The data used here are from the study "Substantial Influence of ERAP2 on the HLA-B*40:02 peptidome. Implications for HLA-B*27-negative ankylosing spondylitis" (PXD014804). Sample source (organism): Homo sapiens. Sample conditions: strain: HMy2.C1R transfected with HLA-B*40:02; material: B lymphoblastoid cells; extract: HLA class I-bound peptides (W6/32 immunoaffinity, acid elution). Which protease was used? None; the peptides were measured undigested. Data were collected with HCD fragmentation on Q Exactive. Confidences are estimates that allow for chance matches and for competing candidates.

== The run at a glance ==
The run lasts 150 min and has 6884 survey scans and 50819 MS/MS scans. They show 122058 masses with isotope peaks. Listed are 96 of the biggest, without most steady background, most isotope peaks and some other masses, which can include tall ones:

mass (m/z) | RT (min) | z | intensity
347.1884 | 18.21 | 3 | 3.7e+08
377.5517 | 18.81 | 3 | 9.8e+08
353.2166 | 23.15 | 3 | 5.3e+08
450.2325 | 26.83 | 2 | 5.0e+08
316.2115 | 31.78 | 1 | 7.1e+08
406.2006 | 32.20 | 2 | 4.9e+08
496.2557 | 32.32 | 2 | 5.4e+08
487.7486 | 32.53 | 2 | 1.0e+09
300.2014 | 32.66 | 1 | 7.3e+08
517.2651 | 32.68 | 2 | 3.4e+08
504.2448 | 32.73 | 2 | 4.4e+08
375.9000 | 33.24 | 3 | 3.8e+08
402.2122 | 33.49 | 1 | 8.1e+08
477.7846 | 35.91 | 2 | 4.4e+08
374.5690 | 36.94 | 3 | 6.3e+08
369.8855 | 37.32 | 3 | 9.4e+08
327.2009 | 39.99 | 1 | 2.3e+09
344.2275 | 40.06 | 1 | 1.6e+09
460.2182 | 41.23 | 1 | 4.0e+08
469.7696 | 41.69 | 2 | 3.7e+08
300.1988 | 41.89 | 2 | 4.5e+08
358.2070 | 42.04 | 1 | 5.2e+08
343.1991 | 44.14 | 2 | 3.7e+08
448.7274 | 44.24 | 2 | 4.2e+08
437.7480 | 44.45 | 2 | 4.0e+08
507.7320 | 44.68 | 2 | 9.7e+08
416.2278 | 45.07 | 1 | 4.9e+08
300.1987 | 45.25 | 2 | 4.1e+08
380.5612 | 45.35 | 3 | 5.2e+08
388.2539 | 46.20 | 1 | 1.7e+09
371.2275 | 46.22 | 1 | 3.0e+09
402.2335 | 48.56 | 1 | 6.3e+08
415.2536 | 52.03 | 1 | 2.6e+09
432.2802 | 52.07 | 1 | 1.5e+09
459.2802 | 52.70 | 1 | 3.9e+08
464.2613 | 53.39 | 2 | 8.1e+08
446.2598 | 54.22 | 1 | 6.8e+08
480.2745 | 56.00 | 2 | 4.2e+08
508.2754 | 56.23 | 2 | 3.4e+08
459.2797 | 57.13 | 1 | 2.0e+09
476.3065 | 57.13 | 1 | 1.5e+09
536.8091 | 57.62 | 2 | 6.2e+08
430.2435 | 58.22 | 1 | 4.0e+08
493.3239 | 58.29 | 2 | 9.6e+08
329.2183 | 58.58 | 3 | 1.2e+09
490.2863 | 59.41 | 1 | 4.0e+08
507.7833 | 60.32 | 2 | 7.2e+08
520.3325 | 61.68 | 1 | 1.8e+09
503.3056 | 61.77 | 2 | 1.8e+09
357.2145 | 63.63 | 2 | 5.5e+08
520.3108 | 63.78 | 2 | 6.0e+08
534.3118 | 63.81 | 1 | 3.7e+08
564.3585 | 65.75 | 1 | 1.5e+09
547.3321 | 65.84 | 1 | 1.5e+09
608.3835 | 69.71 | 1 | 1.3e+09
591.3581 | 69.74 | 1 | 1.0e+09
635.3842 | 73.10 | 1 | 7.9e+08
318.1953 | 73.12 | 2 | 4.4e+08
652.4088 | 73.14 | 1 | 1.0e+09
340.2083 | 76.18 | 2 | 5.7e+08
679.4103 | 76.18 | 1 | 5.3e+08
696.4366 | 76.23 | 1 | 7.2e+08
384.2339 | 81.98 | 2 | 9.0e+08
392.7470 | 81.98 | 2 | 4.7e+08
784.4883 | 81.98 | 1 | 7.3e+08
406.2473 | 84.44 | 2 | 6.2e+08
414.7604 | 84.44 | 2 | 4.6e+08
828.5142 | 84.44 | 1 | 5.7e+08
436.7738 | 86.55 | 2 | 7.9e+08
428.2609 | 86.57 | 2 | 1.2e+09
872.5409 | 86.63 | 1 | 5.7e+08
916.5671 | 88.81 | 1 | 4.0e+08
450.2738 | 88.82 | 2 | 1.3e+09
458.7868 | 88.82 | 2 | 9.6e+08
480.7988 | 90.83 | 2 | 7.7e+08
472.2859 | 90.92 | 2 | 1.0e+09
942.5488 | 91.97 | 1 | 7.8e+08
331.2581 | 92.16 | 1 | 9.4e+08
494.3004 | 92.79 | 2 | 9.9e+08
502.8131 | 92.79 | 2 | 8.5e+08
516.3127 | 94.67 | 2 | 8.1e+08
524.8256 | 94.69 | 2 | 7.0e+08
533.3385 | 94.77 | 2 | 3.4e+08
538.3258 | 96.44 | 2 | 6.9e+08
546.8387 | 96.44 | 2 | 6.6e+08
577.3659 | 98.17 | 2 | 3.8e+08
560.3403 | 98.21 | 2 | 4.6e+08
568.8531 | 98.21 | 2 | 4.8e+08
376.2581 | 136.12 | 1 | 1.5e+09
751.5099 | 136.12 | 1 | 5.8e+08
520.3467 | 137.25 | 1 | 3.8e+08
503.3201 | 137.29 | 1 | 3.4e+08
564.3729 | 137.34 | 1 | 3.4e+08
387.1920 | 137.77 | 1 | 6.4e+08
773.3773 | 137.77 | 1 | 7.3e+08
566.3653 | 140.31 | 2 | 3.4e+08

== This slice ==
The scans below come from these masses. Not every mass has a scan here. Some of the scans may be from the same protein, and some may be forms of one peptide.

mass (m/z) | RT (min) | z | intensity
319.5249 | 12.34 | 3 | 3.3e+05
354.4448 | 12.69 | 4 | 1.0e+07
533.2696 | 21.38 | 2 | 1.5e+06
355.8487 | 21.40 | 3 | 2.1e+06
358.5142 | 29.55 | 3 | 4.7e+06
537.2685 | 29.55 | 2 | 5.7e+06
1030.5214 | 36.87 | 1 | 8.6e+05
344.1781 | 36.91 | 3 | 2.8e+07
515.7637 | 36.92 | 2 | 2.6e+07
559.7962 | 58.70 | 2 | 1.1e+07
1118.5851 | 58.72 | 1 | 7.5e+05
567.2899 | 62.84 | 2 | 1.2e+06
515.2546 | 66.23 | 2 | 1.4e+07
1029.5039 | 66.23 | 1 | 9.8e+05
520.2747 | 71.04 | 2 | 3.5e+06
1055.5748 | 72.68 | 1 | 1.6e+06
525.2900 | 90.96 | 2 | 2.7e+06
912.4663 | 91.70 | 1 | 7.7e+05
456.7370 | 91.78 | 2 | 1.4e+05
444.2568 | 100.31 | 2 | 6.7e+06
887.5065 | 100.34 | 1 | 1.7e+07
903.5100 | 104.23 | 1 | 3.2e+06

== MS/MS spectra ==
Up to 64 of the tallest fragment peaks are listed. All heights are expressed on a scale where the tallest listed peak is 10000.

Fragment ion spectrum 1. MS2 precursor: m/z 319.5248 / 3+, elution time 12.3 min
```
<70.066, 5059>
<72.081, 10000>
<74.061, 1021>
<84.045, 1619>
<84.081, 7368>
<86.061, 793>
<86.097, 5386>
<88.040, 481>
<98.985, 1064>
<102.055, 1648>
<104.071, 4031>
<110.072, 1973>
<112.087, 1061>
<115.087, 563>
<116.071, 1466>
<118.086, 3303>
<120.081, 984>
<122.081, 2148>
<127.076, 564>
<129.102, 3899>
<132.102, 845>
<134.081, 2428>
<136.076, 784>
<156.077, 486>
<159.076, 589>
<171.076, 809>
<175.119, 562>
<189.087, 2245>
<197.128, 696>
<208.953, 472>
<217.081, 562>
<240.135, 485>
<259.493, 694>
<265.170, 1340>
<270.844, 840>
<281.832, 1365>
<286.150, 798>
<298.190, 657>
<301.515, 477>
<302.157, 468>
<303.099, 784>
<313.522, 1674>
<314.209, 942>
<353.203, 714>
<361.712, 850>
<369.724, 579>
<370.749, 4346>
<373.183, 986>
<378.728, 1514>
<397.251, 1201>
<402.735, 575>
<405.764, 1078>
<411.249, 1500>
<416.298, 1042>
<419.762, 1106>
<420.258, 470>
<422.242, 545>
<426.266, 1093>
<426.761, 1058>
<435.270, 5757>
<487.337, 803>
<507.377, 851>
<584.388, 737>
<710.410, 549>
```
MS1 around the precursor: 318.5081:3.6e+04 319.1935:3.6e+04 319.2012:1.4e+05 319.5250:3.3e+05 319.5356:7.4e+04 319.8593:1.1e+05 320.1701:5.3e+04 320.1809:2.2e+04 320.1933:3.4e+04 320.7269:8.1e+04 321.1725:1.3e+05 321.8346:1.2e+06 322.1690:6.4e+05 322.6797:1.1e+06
Assignments: 132.102 (y1 +L), 416.298 (y3 +KR), 487.337 (y4 +A), 584.388 (y5 +P), 370.749 (y6++ +R), 435.270 (y7++ +E), 217.081 (b2 +SE), 373.183 (b3 +R), 426.266 (y7-H2O++), 189.087 (a2), 313.522 (p-H2O+++), 70.066 (imm P), 84.045 (imm E-H2O), 84.081 (imm K-NH3), 86.097 (imm L/I), 102.055 (imm E), 112.087 (imm R-NH3)
Plausible peptides:
1) SERPAKRL	confident, 99%
From: Mesoderm induction early response protein 3 (MIER3, Q7Z3K6)

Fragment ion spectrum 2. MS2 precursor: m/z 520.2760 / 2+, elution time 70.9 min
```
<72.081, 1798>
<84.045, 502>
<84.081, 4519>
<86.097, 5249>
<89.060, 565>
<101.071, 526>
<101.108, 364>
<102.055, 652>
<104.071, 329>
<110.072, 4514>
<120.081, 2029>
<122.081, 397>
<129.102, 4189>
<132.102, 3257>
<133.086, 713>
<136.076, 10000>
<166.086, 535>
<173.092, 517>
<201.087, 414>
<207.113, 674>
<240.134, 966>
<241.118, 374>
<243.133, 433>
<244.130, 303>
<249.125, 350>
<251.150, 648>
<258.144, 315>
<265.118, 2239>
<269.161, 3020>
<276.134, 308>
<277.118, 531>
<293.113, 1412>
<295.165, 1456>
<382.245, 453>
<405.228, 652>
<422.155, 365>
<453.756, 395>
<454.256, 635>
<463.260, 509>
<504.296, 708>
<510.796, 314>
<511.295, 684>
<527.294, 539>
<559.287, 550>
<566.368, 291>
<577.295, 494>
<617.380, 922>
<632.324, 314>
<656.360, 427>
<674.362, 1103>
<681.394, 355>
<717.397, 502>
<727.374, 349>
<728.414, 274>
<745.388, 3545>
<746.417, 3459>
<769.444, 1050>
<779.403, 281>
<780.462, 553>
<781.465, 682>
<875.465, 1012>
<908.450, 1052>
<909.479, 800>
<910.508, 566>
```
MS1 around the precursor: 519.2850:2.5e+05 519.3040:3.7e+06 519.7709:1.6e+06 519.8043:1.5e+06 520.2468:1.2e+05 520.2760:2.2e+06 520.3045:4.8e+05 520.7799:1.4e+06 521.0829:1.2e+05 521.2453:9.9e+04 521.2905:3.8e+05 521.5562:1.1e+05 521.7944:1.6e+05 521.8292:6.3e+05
Assignments: 132.102 (y1 +L), 295.165 (y2 +Y), 463.260 (y4 +PA), 244.130 (b2 +KD), 577.295 (b5 +FVS), 745.388 (b7 +PA), 908.450 (b8 +Y), 559.287 (b5-H2O), 727.374 (b7-H2O), 101.108 (a1), 717.397 (a7), 72.081 (imm V), 84.081 (imm K-NH3), 86.097 (imm L/I), 120.081 (imm F), 136.076 (imm Y)
Plausible peptides:
1) KDFVSPAYL	confident, 98%
From: Glycerophosphodiester phosphodiesterase 1 (GDE1, Q9NZC3)
Further peaks fit a co-eluting peptide: KEVDALLHL/2 at m/z 519.30, with 258.144 (b2), 269.161 (y2), 382.245 (y3), 566.368 (y5), 656.360 (b6), 681.394 (y6), 769.444 (b7), 780.462 (y7)

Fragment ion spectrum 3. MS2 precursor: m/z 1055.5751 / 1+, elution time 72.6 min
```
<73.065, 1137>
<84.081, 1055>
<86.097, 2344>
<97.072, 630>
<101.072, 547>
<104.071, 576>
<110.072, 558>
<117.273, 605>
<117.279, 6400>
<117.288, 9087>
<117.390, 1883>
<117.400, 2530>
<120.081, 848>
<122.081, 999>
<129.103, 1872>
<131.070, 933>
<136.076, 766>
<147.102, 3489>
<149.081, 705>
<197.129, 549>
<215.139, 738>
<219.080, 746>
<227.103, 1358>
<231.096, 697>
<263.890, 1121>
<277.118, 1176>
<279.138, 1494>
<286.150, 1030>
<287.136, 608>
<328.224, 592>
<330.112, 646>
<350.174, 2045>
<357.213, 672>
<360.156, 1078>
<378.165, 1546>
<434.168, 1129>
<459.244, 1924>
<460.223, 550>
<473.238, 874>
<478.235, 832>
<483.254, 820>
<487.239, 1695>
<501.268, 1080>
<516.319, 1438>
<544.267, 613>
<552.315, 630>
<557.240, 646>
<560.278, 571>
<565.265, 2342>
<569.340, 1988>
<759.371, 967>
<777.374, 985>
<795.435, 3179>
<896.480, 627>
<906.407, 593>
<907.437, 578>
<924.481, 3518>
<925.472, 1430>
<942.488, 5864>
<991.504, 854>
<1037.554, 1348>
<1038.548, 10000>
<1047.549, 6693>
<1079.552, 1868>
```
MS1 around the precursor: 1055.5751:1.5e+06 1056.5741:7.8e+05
Assignments: 487.239 (y4), 942.488 (y8), 569.340 (b5), 795.435 (b7 +PE), 924.481 (b8 +E), 552.315 (b5-NH3), 896.480 (a8), 1037.554 (p-H2O), 1038.548 (p-NH3), 86.097 (imm L/I)
Plausible peptides:
1) LADLRPEEI	tentative, 45%
2) RELGLPEEL	tentative, 45%

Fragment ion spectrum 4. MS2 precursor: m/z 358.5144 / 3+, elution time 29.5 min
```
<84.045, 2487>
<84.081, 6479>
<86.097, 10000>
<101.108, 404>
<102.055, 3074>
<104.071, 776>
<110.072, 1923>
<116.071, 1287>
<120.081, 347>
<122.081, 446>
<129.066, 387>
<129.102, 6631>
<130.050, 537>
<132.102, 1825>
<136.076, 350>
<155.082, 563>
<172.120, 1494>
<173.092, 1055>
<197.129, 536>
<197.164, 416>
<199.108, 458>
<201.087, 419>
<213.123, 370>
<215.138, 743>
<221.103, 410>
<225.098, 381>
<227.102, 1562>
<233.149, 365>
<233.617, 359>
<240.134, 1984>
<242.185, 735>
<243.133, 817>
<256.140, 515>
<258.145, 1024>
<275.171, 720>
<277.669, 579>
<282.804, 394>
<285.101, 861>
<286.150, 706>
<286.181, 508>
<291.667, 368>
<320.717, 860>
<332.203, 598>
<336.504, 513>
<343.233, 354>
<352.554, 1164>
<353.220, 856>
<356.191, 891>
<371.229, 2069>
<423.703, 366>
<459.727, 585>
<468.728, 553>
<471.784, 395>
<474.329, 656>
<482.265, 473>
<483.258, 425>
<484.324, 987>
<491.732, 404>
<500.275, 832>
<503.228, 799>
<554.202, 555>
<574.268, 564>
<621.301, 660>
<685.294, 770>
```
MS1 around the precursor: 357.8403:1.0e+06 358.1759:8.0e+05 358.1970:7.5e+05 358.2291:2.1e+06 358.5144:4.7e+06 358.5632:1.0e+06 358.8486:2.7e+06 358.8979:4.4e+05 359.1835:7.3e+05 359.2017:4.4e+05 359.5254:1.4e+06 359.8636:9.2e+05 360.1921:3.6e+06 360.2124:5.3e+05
Assignments: 132.102 (y1 +L), 356.191 (y3 +HS), 503.228 (y4 +M(ox)), 574.268 (y5 +A), 258.145 (b2 +KE), 371.229 (b3 +I), 500.275 (b4 +E), 685.294 (y6-H2O), 240.134 (b2-H2O), 353.220 (b3-H2O), 482.265 (b4-H2O), 101.108 (a1), 343.233 (a3), 84.045 (imm E-H2O), 84.081 (imm K-NH3), 86.097 (imm L/I), 102.055 (imm E), 110.072 (imm H)
Plausible peptides:
1) KEIEAM(ox)HSL	confident, 99%
From: Lysine-specific demethylase 5A (KDM5A, P29375)

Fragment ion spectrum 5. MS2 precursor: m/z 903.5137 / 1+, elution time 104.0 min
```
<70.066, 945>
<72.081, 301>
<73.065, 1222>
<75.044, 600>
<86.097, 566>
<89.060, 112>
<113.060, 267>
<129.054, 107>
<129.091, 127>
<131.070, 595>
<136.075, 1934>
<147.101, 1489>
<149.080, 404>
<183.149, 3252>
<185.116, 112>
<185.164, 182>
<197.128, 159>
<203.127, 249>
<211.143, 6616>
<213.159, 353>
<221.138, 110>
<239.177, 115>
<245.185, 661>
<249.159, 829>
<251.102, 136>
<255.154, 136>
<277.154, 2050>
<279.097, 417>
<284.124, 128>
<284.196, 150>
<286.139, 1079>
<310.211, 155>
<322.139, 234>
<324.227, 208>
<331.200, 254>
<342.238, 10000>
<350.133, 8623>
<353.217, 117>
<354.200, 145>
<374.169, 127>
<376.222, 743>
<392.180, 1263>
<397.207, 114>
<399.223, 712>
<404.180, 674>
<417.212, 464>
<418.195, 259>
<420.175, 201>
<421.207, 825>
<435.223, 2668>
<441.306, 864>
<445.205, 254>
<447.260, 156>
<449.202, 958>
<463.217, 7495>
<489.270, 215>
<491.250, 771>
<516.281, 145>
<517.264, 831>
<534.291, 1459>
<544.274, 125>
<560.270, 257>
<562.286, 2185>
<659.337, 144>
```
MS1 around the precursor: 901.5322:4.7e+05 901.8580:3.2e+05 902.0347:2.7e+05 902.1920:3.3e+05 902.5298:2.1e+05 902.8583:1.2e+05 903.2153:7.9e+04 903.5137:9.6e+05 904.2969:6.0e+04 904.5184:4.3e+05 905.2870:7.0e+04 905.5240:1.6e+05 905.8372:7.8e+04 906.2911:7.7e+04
Assignments: 245.185 (y2 +IL), 342.238 (y3 +P), 441.306 (y4 +V), 350.133 (b3 +ADY), 463.217 (b4 +L), 562.286 (b5 +V), 659.337 (b6 +P), 324.227 (y3-H2O), 445.205 (b4-H2O), 544.274 (b5-H2O), 322.139 (a3), 435.223 (a4), 534.291 (a5), 183.149 (int(PI-CO)), 185.164 (int(LV-CO)), 197.128 (int(VP)), 211.143 (int(PI)), 213.159 (int(LV)), 249.159 (int(YL-CO)), 251.102 (int(DY-CO)), 277.154 (int(YL)), 279.097 (int(DY)), 310.211 (int(LVP)), 376.222 (int(YLV)), 392.180 (int(DYL)), 491.250 (int(DYLV)), 70.066 (imm P), 72.081 (imm V), 86.097 (imm L/I), 136.075 (imm Y)
Plausible peptides:
1) ADYLVPIL	fairly confident, 95%
From: ADP-ribosylation factor-like protein 6-interacting protein 1 (ARL6IP1, Q15041)

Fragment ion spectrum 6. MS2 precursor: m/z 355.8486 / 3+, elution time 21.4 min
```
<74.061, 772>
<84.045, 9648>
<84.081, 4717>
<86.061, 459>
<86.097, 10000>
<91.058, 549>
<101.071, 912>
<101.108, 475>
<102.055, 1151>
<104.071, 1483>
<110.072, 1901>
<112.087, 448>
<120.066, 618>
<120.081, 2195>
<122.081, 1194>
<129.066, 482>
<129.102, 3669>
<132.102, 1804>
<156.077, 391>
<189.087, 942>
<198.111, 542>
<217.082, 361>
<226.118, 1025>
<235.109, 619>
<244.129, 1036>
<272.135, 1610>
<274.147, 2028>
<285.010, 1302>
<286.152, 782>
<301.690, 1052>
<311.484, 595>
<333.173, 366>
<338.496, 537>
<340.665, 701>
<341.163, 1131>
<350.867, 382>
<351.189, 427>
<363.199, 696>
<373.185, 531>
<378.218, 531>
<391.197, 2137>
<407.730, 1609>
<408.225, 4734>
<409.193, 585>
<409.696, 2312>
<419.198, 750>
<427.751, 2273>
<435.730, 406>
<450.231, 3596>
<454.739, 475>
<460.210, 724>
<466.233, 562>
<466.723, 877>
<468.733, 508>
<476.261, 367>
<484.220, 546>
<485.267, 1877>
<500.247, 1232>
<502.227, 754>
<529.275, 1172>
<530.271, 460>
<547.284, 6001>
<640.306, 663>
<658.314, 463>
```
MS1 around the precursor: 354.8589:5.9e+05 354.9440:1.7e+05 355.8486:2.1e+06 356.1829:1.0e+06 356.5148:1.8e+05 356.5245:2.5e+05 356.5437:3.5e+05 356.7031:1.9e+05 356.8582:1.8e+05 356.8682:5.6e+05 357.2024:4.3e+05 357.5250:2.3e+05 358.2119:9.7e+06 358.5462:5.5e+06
Assignments: 120.066 (y1 +T), 363.199 (y3 +RS), 450.231 (y4 +S), 547.284 (y5 +P), 274.147 (y5++), 244.129 (b2 +KD), 391.197 (b3 +F), 102.055 (y1-H2O), 189.087 (y2-H2O), 529.275 (y5-H2O), 658.314 (y6-NH3), 226.118 (b2-H2O), 373.185 (b3-H2O), 502.227 (b4-NH3), 101.108 (a1), 74.061 (imm T), 84.045 (imm Q-NH3), 84.081 (imm K-NH3), 101.071 (imm Q), 112.087 (imm R-NH3), 120.081 (imm F)
Plausible peptides:
1) KDFQPSRST	confident, 99%
From: Coatomer subunit beta' (COPB2, P35606)

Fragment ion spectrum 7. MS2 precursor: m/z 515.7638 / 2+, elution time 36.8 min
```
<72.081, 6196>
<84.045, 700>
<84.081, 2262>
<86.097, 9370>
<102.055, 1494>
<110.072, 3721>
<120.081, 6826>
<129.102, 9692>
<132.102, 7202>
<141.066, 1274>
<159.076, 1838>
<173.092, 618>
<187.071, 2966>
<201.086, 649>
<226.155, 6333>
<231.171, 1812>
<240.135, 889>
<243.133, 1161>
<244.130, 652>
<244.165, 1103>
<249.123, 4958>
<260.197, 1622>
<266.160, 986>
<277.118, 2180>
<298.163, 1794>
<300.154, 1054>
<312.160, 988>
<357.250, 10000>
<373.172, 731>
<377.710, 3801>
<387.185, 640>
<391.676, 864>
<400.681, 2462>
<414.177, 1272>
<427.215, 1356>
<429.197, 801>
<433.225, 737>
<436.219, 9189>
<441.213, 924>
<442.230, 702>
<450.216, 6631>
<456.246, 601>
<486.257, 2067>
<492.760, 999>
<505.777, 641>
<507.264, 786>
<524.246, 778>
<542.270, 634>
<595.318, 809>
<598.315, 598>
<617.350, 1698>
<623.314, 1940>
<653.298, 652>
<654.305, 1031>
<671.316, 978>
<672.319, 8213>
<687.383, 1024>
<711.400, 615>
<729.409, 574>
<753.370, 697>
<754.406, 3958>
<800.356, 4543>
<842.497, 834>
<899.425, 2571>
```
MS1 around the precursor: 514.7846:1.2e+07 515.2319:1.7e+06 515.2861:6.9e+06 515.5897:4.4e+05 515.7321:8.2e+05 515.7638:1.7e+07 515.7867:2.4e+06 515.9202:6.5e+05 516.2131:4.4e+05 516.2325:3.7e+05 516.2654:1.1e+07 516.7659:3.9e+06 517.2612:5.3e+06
Assignments: 132.102 (y1 +L), 231.171 (y2 +V), 617.350 (y5 +KEE), 754.406 (y6 +H), 377.710 (y6++), 442.230 (y7++ +E), 277.118 (b2 +FE), 414.177 (b3 +H), 542.270 (b4 +K), 671.316 (b5 +E), 800.356 (b6 +E), 400.681 (b6++), 899.425 (b7 +V), 450.216 (b7++), 433.225 (y7-H2O++), 653.298 (b5-H2O), 391.676 (b6-H2O++), 441.213 (b7-H2O++), 249.123 (a2), 266.160 (int(HK)), 387.185 (int(KEE)), 486.257 (int(KEEV)), 524.246 (int(EHKE)), 72.081 (imm V), 84.045 (imm E-H2O), 84.081 (imm K-NH3), 86.097 (imm L/I), 102.055 (imm E), 110.072 (imm H), 120.081 (imm F)
Plausible peptides:
1) FEHKEEVL	confident, 99%
From: Guanine nucleotide-binding protein-like 3-like protein (GNL3L, Q9NVN8)
Further peaks fit a co-eluting peptide: GELEKDPKL/2 at m/z 514.78, with 187.071 (b2), 260.197 (y2), 300.154 (b3), 357.250 (y3), 429.197 (b4), 672.319 (b6), 729.409 (y6), 842.497 (y7)

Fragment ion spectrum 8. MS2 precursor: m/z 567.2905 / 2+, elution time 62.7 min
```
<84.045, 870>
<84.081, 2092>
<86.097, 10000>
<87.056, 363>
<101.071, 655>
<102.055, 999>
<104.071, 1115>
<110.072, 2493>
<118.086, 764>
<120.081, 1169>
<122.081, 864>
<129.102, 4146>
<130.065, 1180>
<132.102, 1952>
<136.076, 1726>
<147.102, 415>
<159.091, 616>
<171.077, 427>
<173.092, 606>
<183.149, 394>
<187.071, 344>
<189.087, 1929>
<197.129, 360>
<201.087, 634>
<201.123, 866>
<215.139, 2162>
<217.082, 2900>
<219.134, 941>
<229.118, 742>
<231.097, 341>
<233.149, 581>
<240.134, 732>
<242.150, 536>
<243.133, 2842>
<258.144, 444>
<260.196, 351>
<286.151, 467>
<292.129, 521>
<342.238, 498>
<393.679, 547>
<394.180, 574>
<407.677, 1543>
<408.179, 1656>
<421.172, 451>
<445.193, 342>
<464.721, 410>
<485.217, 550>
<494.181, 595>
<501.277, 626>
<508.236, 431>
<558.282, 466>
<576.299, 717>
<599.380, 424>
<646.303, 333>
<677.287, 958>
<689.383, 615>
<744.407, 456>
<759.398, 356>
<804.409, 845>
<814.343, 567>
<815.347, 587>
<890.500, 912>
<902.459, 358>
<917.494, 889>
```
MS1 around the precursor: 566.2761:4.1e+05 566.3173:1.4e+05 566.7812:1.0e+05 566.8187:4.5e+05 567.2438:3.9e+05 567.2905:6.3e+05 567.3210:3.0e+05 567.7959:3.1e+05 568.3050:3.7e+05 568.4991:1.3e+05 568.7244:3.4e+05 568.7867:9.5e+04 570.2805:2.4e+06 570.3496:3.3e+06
Assignments: 132.102 (y1 +L), 260.196 (y2 +K), 576.299 (y5 +SDN), 689.383 (y6 +L), 804.409 (y7 +D), 917.494 (y8 +L), 217.082 (b2 +SE), 445.193 (b4 +LD), 558.282 (b5 +L), 189.087 (a2), 84.045 (imm E-H2O), 84.081 (imm K-NH3), 86.097 (imm L/I), 87.056 (imm N), 102.055 (imm E)
Plausible peptides:
1) SELDLSDNKL	confident, 99%
From: Tubulin-specific chaperone cofactor E-like protein (TBCEL, Q5QJ74)

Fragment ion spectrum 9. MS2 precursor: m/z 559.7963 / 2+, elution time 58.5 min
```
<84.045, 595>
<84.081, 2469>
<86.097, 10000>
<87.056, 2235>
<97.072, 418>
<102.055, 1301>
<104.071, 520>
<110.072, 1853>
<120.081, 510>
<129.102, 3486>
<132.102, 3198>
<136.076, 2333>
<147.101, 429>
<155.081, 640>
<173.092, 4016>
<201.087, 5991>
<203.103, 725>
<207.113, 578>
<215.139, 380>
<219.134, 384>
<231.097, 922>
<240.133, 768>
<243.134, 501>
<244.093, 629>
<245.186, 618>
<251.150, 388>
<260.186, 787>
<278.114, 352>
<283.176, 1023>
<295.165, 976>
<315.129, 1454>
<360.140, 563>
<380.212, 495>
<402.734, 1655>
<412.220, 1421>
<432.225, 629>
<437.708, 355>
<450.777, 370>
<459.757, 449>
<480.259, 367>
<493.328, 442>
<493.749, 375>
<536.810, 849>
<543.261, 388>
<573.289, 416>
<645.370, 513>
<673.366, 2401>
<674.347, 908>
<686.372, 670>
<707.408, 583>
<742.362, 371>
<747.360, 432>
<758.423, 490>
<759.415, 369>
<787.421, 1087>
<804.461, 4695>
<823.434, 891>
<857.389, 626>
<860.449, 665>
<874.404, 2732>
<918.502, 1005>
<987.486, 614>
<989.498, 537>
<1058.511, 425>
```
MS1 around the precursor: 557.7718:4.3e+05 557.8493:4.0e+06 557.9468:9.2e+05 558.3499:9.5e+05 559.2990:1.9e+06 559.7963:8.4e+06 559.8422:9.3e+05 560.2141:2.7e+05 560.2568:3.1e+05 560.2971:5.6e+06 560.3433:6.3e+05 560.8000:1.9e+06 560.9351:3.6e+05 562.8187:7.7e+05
Assignments: 132.102 (y1 +L), 245.186 (y2 +I), 707.408 (y6), 804.461 (y7 +P), 402.734 (y7++), 918.502 (y8 +N), 459.757 (y8++), 201.087 (b2 +AE), 315.129 (b3 +N), 874.404 (b8), 437.708 (b8++), 987.486 (b9 +I), 173.092 (a2), 155.081 (int(PG)), 244.093 (int(EN)), 278.114 (int(YN)), 283.176 (int(PGK)), 673.366 (int(PGKYNI)), 84.045 (imm E-H2O), 84.081 (imm K-NH3), 86.097 (imm L/I), 87.056 (imm N), 102.055 (imm E), 136.076 (imm Y)
Plausible peptides:
1) AENPGKYNIL	confident, 99%
From: Heterogeneous nuclear ribonucleoprotein U (HNRNPU, Q00839)

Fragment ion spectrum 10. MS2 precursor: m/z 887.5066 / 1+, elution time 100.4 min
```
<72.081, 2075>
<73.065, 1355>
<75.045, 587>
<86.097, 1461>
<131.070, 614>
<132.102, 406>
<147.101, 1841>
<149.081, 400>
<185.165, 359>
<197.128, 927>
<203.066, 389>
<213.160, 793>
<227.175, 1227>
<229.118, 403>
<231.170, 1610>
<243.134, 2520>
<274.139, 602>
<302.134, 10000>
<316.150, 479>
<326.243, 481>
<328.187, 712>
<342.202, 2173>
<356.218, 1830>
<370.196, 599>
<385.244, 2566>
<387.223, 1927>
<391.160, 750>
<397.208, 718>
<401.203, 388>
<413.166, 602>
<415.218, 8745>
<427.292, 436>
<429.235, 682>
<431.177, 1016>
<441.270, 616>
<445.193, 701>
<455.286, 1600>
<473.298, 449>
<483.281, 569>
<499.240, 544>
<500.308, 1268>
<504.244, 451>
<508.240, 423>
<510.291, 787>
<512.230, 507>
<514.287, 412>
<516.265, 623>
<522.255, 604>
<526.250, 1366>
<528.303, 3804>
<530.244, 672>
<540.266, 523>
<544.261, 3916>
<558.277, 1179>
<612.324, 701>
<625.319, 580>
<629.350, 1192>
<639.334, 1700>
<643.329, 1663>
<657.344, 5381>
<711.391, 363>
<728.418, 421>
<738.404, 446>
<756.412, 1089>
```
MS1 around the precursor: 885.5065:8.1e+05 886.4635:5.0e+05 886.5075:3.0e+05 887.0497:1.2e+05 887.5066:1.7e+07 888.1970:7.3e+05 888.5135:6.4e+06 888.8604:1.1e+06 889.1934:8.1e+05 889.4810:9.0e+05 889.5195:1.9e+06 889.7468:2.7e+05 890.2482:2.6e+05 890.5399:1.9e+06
Assignments: 132.102 (y1 +L), 231.170 (y2 +V), 473.298 (y4 +LE), 203.066 (b2 +SD), 302.134 (b3 +V), 415.218 (b4 +I), 528.303 (b5 +L), 657.344 (b6 +E), 756.412 (b7 +V), 213.160 (y2-H2O), 342.202 (y3-H2O), 455.286 (y4-H2O), 397.208 (b4-H2O), 510.291 (b5-H2O), 639.334 (b6-H2O), 738.404 (b7-H2O), 274.139 (a3), 387.223 (a4), 500.308 (a5), 629.350 (a6), 728.418 (a7), 227.175 (int(IL)), 229.118 (int(EV)), 243.134 (int(LE)), 326.243 (int(VIL)), 328.187 (int(DVI)), 356.218 (int(ILE)), 441.270 (int(DVIL)), 72.081 (imm V), 86.097 (imm L/I)
Plausible peptides:
1) SDVILEVL	confident, 99%
From: Guanine nucleotide-binding protein-like 3-like protein (GNL3L, Q9NVN8)

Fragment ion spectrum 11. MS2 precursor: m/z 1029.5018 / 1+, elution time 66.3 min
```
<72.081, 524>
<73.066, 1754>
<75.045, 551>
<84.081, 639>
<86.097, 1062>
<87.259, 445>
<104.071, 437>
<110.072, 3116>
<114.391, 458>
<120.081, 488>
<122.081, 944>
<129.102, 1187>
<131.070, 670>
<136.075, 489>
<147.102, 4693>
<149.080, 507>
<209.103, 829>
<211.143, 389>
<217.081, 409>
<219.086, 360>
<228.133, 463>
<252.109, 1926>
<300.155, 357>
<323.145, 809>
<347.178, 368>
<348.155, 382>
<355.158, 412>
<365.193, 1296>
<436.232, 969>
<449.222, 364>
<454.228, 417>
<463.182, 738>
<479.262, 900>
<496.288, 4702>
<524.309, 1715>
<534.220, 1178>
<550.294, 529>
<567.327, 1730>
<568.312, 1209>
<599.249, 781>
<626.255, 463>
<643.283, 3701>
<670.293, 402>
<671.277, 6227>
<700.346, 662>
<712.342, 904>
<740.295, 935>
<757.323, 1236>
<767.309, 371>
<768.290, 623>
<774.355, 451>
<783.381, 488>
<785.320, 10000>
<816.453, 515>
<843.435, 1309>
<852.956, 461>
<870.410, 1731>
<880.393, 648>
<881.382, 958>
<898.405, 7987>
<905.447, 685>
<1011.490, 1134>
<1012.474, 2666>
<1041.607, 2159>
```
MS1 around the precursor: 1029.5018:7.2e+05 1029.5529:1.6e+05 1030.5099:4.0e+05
Assignments: 496.288 (y4), 567.327 (y5 +A), 843.435 (y7 +FE), 463.182 (b4), 534.220 (b5 +A), 671.277 (b6 +H), 785.320 (b7 +N), 898.405 (b8 +I), 479.262 (y4-NH3), 550.294 (y5-NH3), 767.309 (b7-H2O), 768.290 (b7-NH3), 880.393 (b8-H2O), 881.382 (b8-NH3), 643.283 (a6), 757.323 (a7), 870.410 (a8), 1011.490 (p-H2O), 1012.474 (p-NH3), 209.103 (int(AH)), 228.133 (int(NI)), 252.109 (int(HN)), 323.145 (int(AHN)), 348.155 (int(FEA)), 365.193 (int(HNI)), 436.232 (int(AHNI)), 86.097 (imm L/I), 110.072 (imm H), 120.081 (imm F)
Plausible peptides:
1) ADFEAHNIL	confident, 99%
From: GMP synthase [glutamine-hydrolyzing] (GMPS, P49915)

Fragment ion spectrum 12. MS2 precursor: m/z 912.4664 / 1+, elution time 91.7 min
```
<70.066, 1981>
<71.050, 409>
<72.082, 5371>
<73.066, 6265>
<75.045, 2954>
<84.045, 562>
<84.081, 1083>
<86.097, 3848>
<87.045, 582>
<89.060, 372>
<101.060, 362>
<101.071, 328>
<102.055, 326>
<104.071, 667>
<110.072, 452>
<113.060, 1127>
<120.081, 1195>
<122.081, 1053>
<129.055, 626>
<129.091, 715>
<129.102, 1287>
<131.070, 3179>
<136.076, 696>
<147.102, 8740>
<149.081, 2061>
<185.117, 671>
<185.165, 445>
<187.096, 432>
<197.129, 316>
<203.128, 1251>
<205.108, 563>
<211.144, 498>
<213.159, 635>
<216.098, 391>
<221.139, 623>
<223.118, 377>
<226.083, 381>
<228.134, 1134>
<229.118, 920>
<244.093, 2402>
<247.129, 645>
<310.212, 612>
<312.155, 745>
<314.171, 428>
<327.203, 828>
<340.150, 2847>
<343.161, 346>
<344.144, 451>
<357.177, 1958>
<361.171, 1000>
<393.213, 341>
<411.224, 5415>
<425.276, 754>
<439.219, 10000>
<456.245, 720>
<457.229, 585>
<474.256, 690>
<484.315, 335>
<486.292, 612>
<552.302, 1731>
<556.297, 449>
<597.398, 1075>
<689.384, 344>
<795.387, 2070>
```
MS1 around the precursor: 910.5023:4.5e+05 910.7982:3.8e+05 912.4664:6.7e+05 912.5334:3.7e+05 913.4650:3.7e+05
Assignments: 247.129 (y2 +EV), 361.171 (y3 +N), 474.256 (y4 +L), 340.150 (b3 +(pyro)-QDI), 439.219 (b4 +V), 552.302 (b5 +L), 795.387 (b7 +NE), 229.118 (y2-H2O), 343.161 (y3-H2O), 456.245 (y4-H2O), 457.229 (y4-NH3), 556.297 (y5-NH3), 84.045 (a1), 312.155 (a3), 411.224 (a4), 327.203 (int(VLN)), 357.177 (int(LNE)), 72.082 (imm V), 86.097 (imm L/I), 101.071 (imm Q), 102.055 (imm E)
Plausible peptides:
1) (pyro)-QDIVLNEV	confident, 99%
From: DNA polymerase beta (POLB, P06746)

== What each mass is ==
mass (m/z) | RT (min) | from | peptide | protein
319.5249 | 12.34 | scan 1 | SERPAKRL | MIER3
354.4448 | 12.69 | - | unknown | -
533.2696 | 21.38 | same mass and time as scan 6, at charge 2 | KDFQPSRST | COPB2
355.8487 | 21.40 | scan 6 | KDFQPSRST | COPB2
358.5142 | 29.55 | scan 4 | KEIEAM(ox)HSL | KDM5A
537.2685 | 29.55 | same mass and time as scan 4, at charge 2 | KEIEAM(ox)HSL | KDM5A
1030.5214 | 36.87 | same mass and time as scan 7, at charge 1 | FEHKEEVL | GNL3L
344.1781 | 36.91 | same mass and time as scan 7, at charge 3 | FEHKEEVL | GNL3L
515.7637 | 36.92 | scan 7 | FEHKEEVL | GNL3L
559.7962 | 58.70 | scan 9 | AENPGKYNIL | HNRNPU
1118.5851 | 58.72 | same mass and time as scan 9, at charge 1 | AENPGKYNIL | HNRNPU
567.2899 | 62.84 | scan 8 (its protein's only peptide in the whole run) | SELDLSDNKL | TBCEL (rests on one peptide)
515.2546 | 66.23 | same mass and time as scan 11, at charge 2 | ADFEAHNIL | GMPS
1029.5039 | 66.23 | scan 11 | ADFEAHNIL | GMPS
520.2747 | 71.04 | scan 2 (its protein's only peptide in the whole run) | KDFVSPAYL | GDE1 (rests on one peptide)
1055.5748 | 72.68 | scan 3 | LADLRPEEI (only a guess) | -
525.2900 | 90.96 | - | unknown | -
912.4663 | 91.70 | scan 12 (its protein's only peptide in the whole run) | (pyro)-QDIVLNEV | POLB (rests on one peptide)
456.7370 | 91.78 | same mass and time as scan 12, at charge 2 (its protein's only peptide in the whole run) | (pyro)-QDIVLNEV | POLB (rests on one peptide)
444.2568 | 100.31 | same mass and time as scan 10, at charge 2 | SDVILEVL | GNL3L
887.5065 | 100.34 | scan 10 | SDVILEVL | GNL3L
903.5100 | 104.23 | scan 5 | ADYLVPIL | ARL6IP1

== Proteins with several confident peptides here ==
- Scans 7 and 10: 2 peptides of Guanine nucleotide-binding protein-like 3-like protein (GNL3L, Q9NVN8). These scans cover residues 99-106 and 135-142 of its 582 residues.